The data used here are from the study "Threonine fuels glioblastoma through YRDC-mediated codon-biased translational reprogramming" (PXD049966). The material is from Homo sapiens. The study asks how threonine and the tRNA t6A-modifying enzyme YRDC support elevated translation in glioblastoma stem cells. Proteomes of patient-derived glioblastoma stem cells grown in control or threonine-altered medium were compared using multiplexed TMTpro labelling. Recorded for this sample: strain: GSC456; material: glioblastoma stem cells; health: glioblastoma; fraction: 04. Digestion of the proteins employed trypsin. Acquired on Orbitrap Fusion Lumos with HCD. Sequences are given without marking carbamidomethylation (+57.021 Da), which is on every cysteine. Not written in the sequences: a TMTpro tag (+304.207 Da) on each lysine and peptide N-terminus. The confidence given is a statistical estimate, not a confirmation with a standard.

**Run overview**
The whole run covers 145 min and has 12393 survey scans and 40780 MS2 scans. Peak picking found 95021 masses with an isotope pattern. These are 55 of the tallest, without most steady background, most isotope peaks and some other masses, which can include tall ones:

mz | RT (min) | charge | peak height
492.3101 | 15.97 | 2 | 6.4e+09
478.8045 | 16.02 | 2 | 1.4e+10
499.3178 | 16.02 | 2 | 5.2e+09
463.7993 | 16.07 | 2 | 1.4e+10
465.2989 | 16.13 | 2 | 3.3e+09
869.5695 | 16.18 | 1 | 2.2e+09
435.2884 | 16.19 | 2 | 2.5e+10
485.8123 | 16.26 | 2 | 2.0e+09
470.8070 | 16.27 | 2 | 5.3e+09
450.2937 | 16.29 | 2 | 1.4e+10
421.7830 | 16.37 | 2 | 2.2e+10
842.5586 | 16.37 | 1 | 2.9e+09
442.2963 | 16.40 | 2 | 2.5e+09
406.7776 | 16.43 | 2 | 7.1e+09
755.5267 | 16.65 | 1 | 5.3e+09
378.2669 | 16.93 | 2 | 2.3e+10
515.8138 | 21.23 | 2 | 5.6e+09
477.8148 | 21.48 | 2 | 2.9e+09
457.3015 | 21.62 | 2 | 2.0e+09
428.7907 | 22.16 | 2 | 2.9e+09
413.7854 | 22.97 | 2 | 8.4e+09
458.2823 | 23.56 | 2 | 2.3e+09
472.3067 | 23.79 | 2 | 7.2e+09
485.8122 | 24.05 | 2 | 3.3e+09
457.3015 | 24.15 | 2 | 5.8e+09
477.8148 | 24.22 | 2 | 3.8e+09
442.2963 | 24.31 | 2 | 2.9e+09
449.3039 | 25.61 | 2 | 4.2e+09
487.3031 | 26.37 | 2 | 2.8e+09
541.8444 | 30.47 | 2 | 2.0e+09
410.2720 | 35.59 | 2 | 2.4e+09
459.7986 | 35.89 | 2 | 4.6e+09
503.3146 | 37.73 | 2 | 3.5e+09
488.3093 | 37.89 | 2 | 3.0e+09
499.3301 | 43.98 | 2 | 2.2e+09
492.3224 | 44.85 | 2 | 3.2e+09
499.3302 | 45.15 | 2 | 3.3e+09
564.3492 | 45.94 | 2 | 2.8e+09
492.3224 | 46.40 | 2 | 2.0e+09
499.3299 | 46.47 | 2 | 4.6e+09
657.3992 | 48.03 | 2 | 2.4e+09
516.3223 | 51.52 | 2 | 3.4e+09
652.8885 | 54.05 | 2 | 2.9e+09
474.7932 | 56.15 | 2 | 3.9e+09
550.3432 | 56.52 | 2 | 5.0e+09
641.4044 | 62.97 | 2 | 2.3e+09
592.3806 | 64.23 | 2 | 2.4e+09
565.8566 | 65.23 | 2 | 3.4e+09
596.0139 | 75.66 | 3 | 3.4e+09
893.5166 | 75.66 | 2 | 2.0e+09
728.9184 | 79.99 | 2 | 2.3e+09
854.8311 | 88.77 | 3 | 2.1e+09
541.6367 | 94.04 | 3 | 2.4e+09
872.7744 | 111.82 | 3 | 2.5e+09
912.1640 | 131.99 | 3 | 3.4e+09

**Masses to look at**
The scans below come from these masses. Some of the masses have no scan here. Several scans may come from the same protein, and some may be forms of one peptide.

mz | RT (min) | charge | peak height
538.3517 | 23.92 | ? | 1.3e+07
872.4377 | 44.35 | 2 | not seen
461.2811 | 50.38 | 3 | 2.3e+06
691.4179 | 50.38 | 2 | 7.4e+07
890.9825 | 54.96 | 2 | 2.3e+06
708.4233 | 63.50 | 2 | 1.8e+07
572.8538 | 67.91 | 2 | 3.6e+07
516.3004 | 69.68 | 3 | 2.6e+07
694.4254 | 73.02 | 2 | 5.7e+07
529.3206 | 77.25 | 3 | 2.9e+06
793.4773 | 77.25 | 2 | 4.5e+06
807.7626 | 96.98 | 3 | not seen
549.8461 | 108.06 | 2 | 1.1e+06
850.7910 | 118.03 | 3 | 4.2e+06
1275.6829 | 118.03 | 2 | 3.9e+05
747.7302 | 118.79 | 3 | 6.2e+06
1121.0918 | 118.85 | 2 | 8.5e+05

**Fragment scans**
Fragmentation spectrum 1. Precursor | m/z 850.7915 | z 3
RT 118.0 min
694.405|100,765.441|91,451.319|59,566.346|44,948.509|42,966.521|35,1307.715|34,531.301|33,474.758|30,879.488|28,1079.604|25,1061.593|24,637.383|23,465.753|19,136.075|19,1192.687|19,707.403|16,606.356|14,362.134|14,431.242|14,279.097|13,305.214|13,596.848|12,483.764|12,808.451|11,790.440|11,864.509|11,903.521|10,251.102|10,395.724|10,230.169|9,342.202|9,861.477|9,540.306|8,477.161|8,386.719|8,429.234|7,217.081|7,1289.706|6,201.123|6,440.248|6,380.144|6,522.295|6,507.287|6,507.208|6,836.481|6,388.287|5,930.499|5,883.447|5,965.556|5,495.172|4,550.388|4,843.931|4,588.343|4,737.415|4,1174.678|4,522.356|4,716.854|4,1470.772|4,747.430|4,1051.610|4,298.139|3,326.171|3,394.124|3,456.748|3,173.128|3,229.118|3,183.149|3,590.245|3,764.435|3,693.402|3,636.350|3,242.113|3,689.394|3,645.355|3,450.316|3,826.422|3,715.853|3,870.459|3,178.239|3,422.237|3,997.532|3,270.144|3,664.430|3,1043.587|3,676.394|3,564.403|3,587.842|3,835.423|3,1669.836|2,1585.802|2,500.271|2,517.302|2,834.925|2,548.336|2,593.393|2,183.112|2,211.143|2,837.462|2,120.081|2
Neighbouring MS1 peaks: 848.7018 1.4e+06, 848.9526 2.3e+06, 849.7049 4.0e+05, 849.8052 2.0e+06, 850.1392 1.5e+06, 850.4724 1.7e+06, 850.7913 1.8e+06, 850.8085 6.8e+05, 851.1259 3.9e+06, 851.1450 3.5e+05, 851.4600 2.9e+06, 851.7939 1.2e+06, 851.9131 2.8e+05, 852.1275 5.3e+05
Shortlist: {"W[Oxidation]VTTASLLDYDTVAGADK": "fairly confident, 90%"}
What each peak is: y4 = 694.405, y5 = 765.441, y1 = 451.319, y2 = 566.346, b6-H2O = 948.509, b6 = 966.521, b9 = 1307.715, b5 = 879.488, b7 = 1079.604, b7-H2O = 1061.593, y3 = 637.383, Y immonium = 136.075, b8 = 1192.687, b3 = 707.403, b2 = 606.356, YDT-H2O internal = 362.134, DY internal = 279.097, cleaved tag = 305.214, b4 = 808.451, b4-H2O = 790.440, y6 = 864.509, DY-CO internal = 251.102, LLD internal = 342.202, b5-H2O = 861.477, SLLD internal = 429.234, DT internal = 217.081, b9-H2O = 1289.706, VT internal = 201.123, YDT internal = 380.144, b1 = 507.287, LDYD internal = 507.208, y7 = 965.556, DYDT internal = 495.172, b2-H2O = 588.343, b8-H2O = 1174.678, b10 = 1470.772, y5-H2O = 747.430, a7 = 1051.610, DYD internal = 394.124, VT-CO internal = 173.128, LD internal = 229.118, b3-H2O = 689.394, y4-H2O = 676.394, b11 = 1585.802, y2-H2O = 548.336, VT-H2O internal = 183.112

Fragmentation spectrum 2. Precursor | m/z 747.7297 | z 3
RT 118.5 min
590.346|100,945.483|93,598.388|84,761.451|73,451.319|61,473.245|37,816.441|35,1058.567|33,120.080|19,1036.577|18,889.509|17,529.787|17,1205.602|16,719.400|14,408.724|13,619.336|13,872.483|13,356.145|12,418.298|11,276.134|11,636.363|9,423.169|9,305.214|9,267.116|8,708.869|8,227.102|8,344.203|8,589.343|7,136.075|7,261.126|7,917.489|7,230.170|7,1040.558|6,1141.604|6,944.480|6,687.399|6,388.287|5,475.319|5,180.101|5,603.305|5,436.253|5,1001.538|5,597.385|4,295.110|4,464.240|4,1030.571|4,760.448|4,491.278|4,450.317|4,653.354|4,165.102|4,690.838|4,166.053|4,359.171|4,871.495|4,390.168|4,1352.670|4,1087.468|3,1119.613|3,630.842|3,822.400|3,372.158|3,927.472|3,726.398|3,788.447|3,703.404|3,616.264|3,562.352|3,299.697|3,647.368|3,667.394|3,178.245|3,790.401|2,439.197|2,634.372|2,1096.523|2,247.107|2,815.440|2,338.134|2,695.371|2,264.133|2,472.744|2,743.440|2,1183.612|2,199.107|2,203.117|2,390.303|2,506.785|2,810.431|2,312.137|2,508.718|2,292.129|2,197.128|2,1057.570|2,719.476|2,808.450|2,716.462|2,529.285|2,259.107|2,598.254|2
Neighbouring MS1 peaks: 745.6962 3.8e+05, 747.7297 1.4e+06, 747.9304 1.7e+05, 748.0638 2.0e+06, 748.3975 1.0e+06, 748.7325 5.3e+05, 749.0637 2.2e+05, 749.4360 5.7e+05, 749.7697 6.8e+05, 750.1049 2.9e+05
Shortlist: {"LGDPEELM[Oxidation]FQYFK": "confident, 99%"}
What each peak is: b3 = 590.346, b6 = 945.483, y2 = 598.388, y3 = 761.451, y1 = 451.319, b5 = 816.441, b7 = 1058.567, F immonium = 120.080, y5 = 1036.577, y4 = 889.509, b8 = 1205.602, y4-NH3 = 872.483, PEE internal = 356.145, b1 = 418.298, FQ internal = 276.134, M[Oxidation]FQ internal = 423.169, cleaved tag = 305.214, M[Oxidation]F-CO internal = 267.116, PE internal = 227.102, Y immonium = 136.075, LM[Oxidation] internal = 261.126, a6 = 917.489, b7-H2O = 1040.558, b8-CH4SO = 1141.604, b4 = 687.399, b2 = 475.319, M[Oxidation]F internal = 295.110, a7 = 1030.571, y4-H2O = 871.495, ELM[Oxidation] internal = 390.168, b9 = 1352.670, y6-CH4SO = 1119.613, ELM[Oxidation]-H2O internal = 372.158, b6-H2O = 927.472, p-CH4SO+++ = 726.398, a5 = 788.447, PEELM[Oxidation] internal = 616.264, a3 = 562.352, y2++ = 299.697, FQY internal = 439.197, PEE-H2O internal = 338.134, QY-CO internal = 264.133, y3-H2O = 743.440, y6 = 1183.612, PE-CO internal = 199.107, a1 = 390.303, QY internal = 292.129

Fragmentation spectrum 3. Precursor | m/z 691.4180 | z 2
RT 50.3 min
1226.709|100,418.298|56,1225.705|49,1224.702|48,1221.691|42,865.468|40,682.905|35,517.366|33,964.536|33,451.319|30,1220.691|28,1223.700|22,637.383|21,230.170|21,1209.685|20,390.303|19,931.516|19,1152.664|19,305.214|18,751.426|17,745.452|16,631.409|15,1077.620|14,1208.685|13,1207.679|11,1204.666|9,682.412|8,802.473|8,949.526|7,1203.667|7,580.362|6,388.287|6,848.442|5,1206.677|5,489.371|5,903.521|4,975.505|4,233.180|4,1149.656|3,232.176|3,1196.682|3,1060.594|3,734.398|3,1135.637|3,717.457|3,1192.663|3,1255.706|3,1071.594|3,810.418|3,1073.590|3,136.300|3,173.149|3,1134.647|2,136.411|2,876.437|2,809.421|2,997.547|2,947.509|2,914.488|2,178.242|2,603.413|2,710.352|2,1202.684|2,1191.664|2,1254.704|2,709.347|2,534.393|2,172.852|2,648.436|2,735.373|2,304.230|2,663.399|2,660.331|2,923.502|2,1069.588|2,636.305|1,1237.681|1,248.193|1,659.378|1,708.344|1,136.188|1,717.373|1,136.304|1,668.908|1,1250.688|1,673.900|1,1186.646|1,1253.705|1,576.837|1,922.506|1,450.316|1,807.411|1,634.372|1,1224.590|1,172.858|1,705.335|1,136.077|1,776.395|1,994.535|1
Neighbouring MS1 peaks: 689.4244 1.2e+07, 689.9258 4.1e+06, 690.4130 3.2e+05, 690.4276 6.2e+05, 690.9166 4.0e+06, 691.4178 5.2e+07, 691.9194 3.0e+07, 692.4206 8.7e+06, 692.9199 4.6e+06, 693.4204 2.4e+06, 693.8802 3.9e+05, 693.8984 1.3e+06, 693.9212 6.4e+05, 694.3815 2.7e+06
Shortlist: {"LVNNGEK": "confident, 99%"}
What each peak is: b1 = 418.298, y5 = 865.468, p-NH3++ = 682.905, b2 = 517.366, y6 = 964.536, y1 = 451.319, y3 = 637.383, a1 = 390.303, b6 = 931.516, cleaved tag = 305.214, y4 = 751.426, b4 = 745.452, b3 = 631.409, p-H2O++ = 682.412, b5 = 802.473, y2 = 580.362, y5-NH3 = 848.442, a2 = 489.371, a6 = 903.521, y4-NH3 = 734.398, a4 = 717.457, y6-NH3 = 947.509, b6-NH3 = 914.488, a3 = 603.413

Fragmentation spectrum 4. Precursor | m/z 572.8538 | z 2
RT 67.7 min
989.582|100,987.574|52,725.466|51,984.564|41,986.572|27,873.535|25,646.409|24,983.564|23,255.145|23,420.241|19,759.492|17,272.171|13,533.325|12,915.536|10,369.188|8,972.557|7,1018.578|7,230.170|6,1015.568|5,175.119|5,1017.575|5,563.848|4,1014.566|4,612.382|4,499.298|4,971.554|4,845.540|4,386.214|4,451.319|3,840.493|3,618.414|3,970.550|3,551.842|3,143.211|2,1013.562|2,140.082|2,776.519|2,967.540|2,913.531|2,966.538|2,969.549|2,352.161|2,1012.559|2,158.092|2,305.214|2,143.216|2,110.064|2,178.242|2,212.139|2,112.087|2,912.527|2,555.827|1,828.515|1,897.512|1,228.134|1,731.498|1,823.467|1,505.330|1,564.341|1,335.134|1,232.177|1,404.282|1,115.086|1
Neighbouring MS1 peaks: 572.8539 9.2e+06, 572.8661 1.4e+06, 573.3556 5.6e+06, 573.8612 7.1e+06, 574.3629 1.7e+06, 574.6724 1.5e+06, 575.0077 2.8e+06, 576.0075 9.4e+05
Shortlist: {"DLILNPR": "confident, 99%"}
What each peak is: y6 = 725.466, b5 = 873.535, b3 = 646.409, y2-NH3 = 255.145, b1 = 420.241, b4 = 759.492, y2 = 272.171, b2 = 533.325, y3-NH3 = 369.188, y1 = 175.119, p-H2O++ = 563.848, y5 = 612.382, y4 = 499.298, a5 = 845.540, y3 = 386.214, a3 = 618.414, y1-NH3 = 158.092, cleaved tag = 305.214, R-NH3 immonium = 112.087, a4 = 731.498, a2 = 505.330, p-NH3++ = 564.341

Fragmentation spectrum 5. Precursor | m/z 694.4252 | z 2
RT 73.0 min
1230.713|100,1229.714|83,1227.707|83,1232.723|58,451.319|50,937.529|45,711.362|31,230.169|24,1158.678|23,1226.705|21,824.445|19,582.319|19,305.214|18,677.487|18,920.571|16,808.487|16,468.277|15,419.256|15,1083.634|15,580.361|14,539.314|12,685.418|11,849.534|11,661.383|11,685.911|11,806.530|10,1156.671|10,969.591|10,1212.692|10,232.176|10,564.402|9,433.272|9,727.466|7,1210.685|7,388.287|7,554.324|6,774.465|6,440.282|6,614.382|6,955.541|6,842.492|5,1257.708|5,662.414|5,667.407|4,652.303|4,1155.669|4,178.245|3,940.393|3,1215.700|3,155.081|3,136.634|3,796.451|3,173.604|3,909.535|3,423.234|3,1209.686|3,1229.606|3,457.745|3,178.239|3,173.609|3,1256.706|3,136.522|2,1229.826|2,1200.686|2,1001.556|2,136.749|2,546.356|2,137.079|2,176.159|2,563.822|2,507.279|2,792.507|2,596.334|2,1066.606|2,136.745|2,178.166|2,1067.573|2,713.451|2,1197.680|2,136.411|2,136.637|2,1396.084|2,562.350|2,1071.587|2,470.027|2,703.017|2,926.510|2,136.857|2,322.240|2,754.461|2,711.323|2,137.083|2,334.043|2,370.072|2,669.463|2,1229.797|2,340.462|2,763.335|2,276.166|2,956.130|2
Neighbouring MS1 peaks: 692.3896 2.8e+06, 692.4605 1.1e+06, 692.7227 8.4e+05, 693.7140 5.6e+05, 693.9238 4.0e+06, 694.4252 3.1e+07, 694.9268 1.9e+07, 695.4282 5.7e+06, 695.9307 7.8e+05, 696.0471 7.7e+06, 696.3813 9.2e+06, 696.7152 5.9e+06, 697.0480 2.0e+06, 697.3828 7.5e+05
Shortlist: {"YAGDIIK": "confident, 99%"}
What each peak is: y1 = 451.319, b6 = 937.529, b4 = 711.362, b5 = 824.445, cleaved tag = 305.214, y3 = 677.487, y6 = 920.571, b1 = 468.277, b2 = 539.314, p-H2O++ = 685.418, y5 = 849.534, p-NH3++ = 685.911, y2 = 564.402, a1 = 440.282, a5 = 796.451, a6 = 909.535, y4 = 792.507, b3 = 596.334

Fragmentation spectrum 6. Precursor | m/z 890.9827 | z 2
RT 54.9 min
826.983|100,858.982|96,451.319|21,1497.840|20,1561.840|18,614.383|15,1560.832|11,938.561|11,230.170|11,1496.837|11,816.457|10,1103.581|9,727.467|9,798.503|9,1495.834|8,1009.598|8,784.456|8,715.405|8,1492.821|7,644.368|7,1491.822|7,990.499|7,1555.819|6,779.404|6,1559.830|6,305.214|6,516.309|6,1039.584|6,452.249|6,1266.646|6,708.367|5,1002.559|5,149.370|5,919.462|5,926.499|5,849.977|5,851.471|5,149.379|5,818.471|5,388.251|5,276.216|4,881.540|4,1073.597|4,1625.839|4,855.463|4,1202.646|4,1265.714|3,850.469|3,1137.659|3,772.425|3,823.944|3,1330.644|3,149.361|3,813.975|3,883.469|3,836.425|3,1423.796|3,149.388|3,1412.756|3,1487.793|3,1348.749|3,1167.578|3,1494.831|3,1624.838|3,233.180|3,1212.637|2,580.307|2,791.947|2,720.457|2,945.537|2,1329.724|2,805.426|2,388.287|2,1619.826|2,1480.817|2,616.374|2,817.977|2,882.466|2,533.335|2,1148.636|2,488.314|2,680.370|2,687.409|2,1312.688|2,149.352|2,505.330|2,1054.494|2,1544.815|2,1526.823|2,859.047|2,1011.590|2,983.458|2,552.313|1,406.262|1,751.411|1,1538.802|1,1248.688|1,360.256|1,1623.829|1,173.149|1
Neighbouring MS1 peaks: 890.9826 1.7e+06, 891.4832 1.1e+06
Shortlist: {"M[Oxidation]QQAGM[Oxidation]ALYK": "confident, 99%"}
What each peak is: p-CH4SO++ = 858.982, y1 = 451.319, y2 = 614.383, y6-CH4SO = 938.561, b8-CH4SO = 1103.581, y3 = 727.467, y4 = 798.503, y7-CH4SO = 1009.598, b4-CH4SO = 715.405, b3-CH4SO = 644.368, b7-CH4SO = 990.499, b4 = 779.404, cleaved tag = 305.214, b2-CH4SO = 516.309, b1 = 452.249, b9-CH4SO = 1266.646, b3 = 708.367, y6 = 1002.559, b6-CH4SO = 919.462, y5-CH4SO = 881.540, y7 = 1073.597, y9-CH4SO = 1265.714, y8-CH4SO = 1137.659, b5-CH4SO = 772.425, b9 = 1330.644, b5 = 836.425, b8 = 1167.578, b2 = 580.307, y5 = 945.537, y9 = 1329.724, p-NH3++ = 882.466, a3 = 680.370, y9-NH3 = 1312.688, b7 = 1054.494, b6 = 983.458, a2 = 552.313, a4 = 751.411

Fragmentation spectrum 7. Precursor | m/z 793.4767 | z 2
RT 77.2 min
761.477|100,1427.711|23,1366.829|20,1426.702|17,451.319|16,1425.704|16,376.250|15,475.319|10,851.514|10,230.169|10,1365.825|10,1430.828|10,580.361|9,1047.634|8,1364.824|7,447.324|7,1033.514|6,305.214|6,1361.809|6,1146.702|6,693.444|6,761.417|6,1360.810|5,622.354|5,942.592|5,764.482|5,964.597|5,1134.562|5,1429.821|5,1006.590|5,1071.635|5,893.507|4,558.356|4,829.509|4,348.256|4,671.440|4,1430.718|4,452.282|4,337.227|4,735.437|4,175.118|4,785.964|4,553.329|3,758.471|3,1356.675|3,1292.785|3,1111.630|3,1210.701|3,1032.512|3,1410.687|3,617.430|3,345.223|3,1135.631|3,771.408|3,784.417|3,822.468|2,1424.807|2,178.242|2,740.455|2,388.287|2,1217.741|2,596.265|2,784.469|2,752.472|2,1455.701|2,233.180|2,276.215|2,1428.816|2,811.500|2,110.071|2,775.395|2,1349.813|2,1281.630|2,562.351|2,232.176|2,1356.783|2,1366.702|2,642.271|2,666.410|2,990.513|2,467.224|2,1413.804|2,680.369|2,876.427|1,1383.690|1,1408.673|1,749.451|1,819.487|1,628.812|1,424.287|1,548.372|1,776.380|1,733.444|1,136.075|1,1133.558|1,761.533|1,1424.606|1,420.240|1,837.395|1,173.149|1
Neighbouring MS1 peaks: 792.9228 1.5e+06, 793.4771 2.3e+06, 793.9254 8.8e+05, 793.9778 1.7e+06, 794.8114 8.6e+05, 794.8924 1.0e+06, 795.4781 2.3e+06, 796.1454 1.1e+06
Shortlist: {"AVM[Oxidation]ISAIEK": "confident, 99%"}
What each peak is: p-CH4SO++ = 761.477, y1 = 451.319, b1 = 376.250, b2 = 475.319, y5 = 851.514, y2 = 580.361, y7-CH4SO = 1047.634, a2 = 447.324, cleaved tag = 305.214, y8-CH4SO = 1146.702, y3 = 693.444, b3 = 622.354, b7-CH4SO = 942.592, y4 = 764.482, y6 = 964.597, b7 = 1006.590, b8-CH4SO = 1071.635, b6 = 893.507, b3-CH4SO = 558.356, b6-CH4SO = 829.509, a1 = 348.256, b4-CH4SO = 671.440, b4 = 735.437, b5-CH4SO = 758.471, y7 = 1111.630, y8 = 1210.701, b8 = 1135.631, b5 = 822.468, p-H2O++ = 784.469, y2-H2O = 562.351

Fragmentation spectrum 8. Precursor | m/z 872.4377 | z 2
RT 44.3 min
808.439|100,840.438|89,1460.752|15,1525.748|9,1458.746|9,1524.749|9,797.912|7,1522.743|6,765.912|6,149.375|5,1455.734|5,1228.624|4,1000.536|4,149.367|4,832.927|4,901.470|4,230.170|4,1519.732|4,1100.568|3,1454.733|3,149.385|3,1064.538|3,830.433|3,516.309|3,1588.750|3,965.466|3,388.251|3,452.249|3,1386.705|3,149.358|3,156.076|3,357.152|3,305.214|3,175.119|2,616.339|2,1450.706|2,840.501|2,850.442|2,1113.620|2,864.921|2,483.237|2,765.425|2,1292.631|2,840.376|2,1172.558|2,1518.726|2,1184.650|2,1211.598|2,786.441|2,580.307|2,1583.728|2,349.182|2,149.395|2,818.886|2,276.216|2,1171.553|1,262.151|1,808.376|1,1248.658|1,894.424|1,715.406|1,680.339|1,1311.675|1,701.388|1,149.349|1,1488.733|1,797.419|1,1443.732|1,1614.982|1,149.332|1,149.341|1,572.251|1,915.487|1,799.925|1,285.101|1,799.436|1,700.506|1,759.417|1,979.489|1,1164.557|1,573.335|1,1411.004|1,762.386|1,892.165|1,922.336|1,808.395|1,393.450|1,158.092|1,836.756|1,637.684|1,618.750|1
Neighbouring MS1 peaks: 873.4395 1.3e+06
Shortlist: {"M[Oxidation]QGQEAVLAM[Oxidation]SSR": "fairly confident, 90%"}
What each peak is: p-CH4SO++ = 840.438, y12-CH4SO = 1228.624, b7-CH4SO = 1000.536, b6-CH4SO = 901.470, y11-CH4SO = 1100.568, b7 = 1064.538, b5-CH4SO = 830.433, b2-CH4SO = 516.309, b6 = 965.466, b1 = 452.249, cleaved tag = 305.214, y1 = 175.119, y6-CH4SO = 616.339, y8 = 850.442, b8-CH4SO = 1113.620, y12 = 1292.631, b9-CH4SO = 1184.650, y8-CH4SO = 786.441, b2 = 580.307, y3 = 349.182, y2 = 262.151, b9 = 1248.658, b5 = 894.424, y7-CH4SO = 715.406, y6 = 680.339, b4-CH4SO = 701.388, y9-CH4SO = 915.487, y9 = 979.489, y11 = 1164.557, b3-CH4SO = 573.335, y7-NH3 = 762.386, y1-NH3 = 158.092

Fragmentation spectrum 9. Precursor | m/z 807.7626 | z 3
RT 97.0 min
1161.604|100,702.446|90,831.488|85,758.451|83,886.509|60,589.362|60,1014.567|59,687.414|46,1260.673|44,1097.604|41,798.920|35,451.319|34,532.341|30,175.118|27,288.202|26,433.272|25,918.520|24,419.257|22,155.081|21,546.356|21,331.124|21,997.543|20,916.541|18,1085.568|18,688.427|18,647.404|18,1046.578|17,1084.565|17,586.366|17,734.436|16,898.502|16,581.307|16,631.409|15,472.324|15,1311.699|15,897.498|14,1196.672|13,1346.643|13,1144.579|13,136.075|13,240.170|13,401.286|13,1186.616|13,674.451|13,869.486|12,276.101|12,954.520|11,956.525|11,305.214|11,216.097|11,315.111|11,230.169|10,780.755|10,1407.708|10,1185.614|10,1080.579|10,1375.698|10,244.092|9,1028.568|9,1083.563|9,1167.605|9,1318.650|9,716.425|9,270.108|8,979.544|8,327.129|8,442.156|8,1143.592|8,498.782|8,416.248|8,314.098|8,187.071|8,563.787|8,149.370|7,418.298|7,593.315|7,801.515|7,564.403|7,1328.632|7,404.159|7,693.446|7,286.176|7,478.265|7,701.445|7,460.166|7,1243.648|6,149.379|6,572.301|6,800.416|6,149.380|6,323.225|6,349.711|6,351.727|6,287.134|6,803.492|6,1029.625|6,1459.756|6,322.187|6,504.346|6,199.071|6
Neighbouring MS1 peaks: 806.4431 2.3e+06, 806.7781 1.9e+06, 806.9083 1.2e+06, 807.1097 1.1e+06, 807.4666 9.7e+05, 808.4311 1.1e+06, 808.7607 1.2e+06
Shortlist: {"NLGIESQDVM[Oxidation]QQATNAILR": "confident, 99%"}
What each peak is: b8 = 1161.604, b4 = 702.446, b5 = 831.488, y7 = 758.451, y8 = 886.509, b3 = 589.362, y9 = 1014.567, y6 = 687.414, b9 = 1260.673, y10-CH4SO = 1097.604, b2 = 532.341, y1 = 175.118, y2 = 288.202, b6 = 918.520, b1 = 419.257, SQD internal = 331.124, y9-NH3 = 997.543, b7 = 1046.578, y5 = 586.366, y10++ = 581.307, y4 = 472.324, y12-CH4SO = 1311.699, y11-CH4SO = 1196.672, b8-NH3 = 1144.579, y3 = 401.286, a4 = 674.451, y8-NH3 = 869.486, M[Oxidation]Q internal = 276.101, cleaved tag = 305.214, SQ internal = 216.097, b10 = 1407.708, y12 = 1375.698, QD internal = 244.092, b7-H2O = 1028.568, b8-H2O = 1143.592, y9-H2O++ = 498.782, M[Oxidation]QQ internal = 404.159, ESQD internal = 460.166, b9-NH3 = 1243.648, y10-H2O++ = 572.301, ATN internal = 287.134, a5 = 803.492, a2 = 504.346

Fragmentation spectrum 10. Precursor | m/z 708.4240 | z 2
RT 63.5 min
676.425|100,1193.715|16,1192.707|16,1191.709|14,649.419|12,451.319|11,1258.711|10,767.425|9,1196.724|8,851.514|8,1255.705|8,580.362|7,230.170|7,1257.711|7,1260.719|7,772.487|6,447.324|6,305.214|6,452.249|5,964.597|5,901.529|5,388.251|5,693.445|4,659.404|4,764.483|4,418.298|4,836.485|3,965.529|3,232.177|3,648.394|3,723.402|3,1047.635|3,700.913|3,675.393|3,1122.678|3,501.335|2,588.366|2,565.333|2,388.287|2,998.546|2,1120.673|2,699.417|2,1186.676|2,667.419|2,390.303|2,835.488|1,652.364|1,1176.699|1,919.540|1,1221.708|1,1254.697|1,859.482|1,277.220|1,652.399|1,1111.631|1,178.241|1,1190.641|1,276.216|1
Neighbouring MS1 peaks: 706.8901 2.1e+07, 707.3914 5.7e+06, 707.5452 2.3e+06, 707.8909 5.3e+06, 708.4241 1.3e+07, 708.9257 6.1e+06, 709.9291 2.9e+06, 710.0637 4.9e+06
Relative to scan 7, the neutral mass is about 170.11 Da lighter. Recurring here: scan 7's y1, y2, y3, y4, y5 and y6. Shifted by that mass: scan 7's b3 to 452.249 (b1 here), b4 to 565.333 (b2 here), b5 to 652.364 (b3 here), b6 to 723.402 (b4 here), b7 to 836.485 (b5 here).
Shortlist: {"M[Oxidation]ISAIEK": "confident, 99%"}
What each peak is: y3-NH3 = 676.425, y1 = 451.319, y5 = 851.514, y2 = 580.362, b5-CH4SO = 772.487, cleaved tag = 305.214, b1 = 452.249, y6 = 964.597, b6-CH4SO = 901.529, y3 = 693.445, b4-CH4SO = 659.404, y4 = 764.483, b5 = 836.485, b6 = 965.529, b4 = 723.402, b2-CH4SO = 501.335, b3-CH4SO = 588.366, b2 = 565.333, p-H2O++ = 699.417, b3 = 652.364

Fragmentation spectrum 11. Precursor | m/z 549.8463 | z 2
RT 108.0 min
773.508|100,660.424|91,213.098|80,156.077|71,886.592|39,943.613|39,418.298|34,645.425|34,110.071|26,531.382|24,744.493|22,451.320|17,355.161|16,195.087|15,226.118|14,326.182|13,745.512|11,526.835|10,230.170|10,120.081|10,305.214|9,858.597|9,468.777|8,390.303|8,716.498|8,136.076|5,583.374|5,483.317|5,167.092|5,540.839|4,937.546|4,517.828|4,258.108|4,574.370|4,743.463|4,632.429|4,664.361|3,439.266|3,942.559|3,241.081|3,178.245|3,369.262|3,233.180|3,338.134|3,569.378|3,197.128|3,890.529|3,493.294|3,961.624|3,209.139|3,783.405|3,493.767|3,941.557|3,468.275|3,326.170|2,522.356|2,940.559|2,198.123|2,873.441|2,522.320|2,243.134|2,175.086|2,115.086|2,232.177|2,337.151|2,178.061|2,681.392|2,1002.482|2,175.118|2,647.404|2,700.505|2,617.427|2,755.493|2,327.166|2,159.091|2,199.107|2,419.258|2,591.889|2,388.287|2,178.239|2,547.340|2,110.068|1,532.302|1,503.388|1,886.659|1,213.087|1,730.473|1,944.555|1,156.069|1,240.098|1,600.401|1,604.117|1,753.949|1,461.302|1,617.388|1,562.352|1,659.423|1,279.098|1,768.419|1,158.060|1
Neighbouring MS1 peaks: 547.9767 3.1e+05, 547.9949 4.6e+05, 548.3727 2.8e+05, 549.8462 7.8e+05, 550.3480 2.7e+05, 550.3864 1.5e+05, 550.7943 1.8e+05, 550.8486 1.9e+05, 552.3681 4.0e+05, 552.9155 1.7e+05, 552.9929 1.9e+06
Shortlist: {"LLELIGH": "doubtful, 30%", "LIELIGH": "doubtful, 30%", "LLELLGH": "doubtful, 30%"}
What each peak is, taking the likeliest candidate: b4 = 773.508, b3 = 660.424, y2 = 213.098, y1 = 156.077, b5 = 886.592, b6 = 943.613, b1 = 418.298, H immonium = 110.071, b2 = 531.382, y2-H2O = 195.087, y3 = 326.182, a4 = 745.512, cleaved tag = 305.214, a5 = 858.597, a1 = 390.303, p-H2O++ = 540.839, a3 = 632.429, y4 = 439.266, LE internal = 243.134, y6 = 681.392, b4-H2O = 755.493, a2 = 503.388

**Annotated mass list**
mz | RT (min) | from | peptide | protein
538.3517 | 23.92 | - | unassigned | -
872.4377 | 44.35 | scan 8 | M[Oxidation]QGQEAVLAM[Oxidation]SSR | SF3B3
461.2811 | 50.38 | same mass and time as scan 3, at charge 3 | LVNNGEK | SF3B3
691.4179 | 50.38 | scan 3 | LVNNGEK | SF3B3
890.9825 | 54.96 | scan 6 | M[Oxidation]QQAGM[Oxidation]ALYK | NAA25
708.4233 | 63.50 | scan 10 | M[Oxidation]ISAIEK | SF3B3
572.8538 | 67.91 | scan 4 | DLILNPR | SF3B3
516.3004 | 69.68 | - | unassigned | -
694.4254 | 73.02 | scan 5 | YAGDIIK | DDX46
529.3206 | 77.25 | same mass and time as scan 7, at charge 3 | AVM[Oxidation]ISAIEK | SF3B3
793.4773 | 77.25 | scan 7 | AVM[Oxidation]ISAIEK | SF3B3
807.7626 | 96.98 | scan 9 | NLGIESQDVM[Oxidation]QQATNAILR | DDX46
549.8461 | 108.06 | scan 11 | LLELIGH (I or L uncertain) | DDX46 (or a close relative)
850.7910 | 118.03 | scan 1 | W[Oxidation]VTTASLLDYDTVAGADK | SF3B3
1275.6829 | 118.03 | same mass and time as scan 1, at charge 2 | W[Oxidation]VTTASLLDYDTVAGADK | SF3B3
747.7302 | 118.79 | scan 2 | LGDPEELM[Oxidation]FQYFK | NAA25
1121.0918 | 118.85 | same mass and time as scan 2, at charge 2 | LGDPEELM[Oxidation]FQYFK | NAA25

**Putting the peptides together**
- Scans 1, 3, 4, 7, 8 and 10: 6 peptides of Splicing factor 3B subunit 3 (SF3B3, Q15393). These scans cover residues 129-137, 706-718, 912-918, 930-936 and 1032-1049 of its 1217 residues.
- Scans 2 and 6: 2 peptides of N-alpha-acetyltransferase 25, NatB auxiliary subunit (NAA25, Q14CX7). These scans cover residues 132-141 and 345-357 of its 972 residues.
- Scans 5, 9 and 11: 3 peptides of Probable ATP-dependent RNA helicase DDX46 (DDX46, Q7L014). These scans cover residues 609-615, 730-736 and 864-882 of its 1031 residues. 1 of the peptides could also come from a close relative.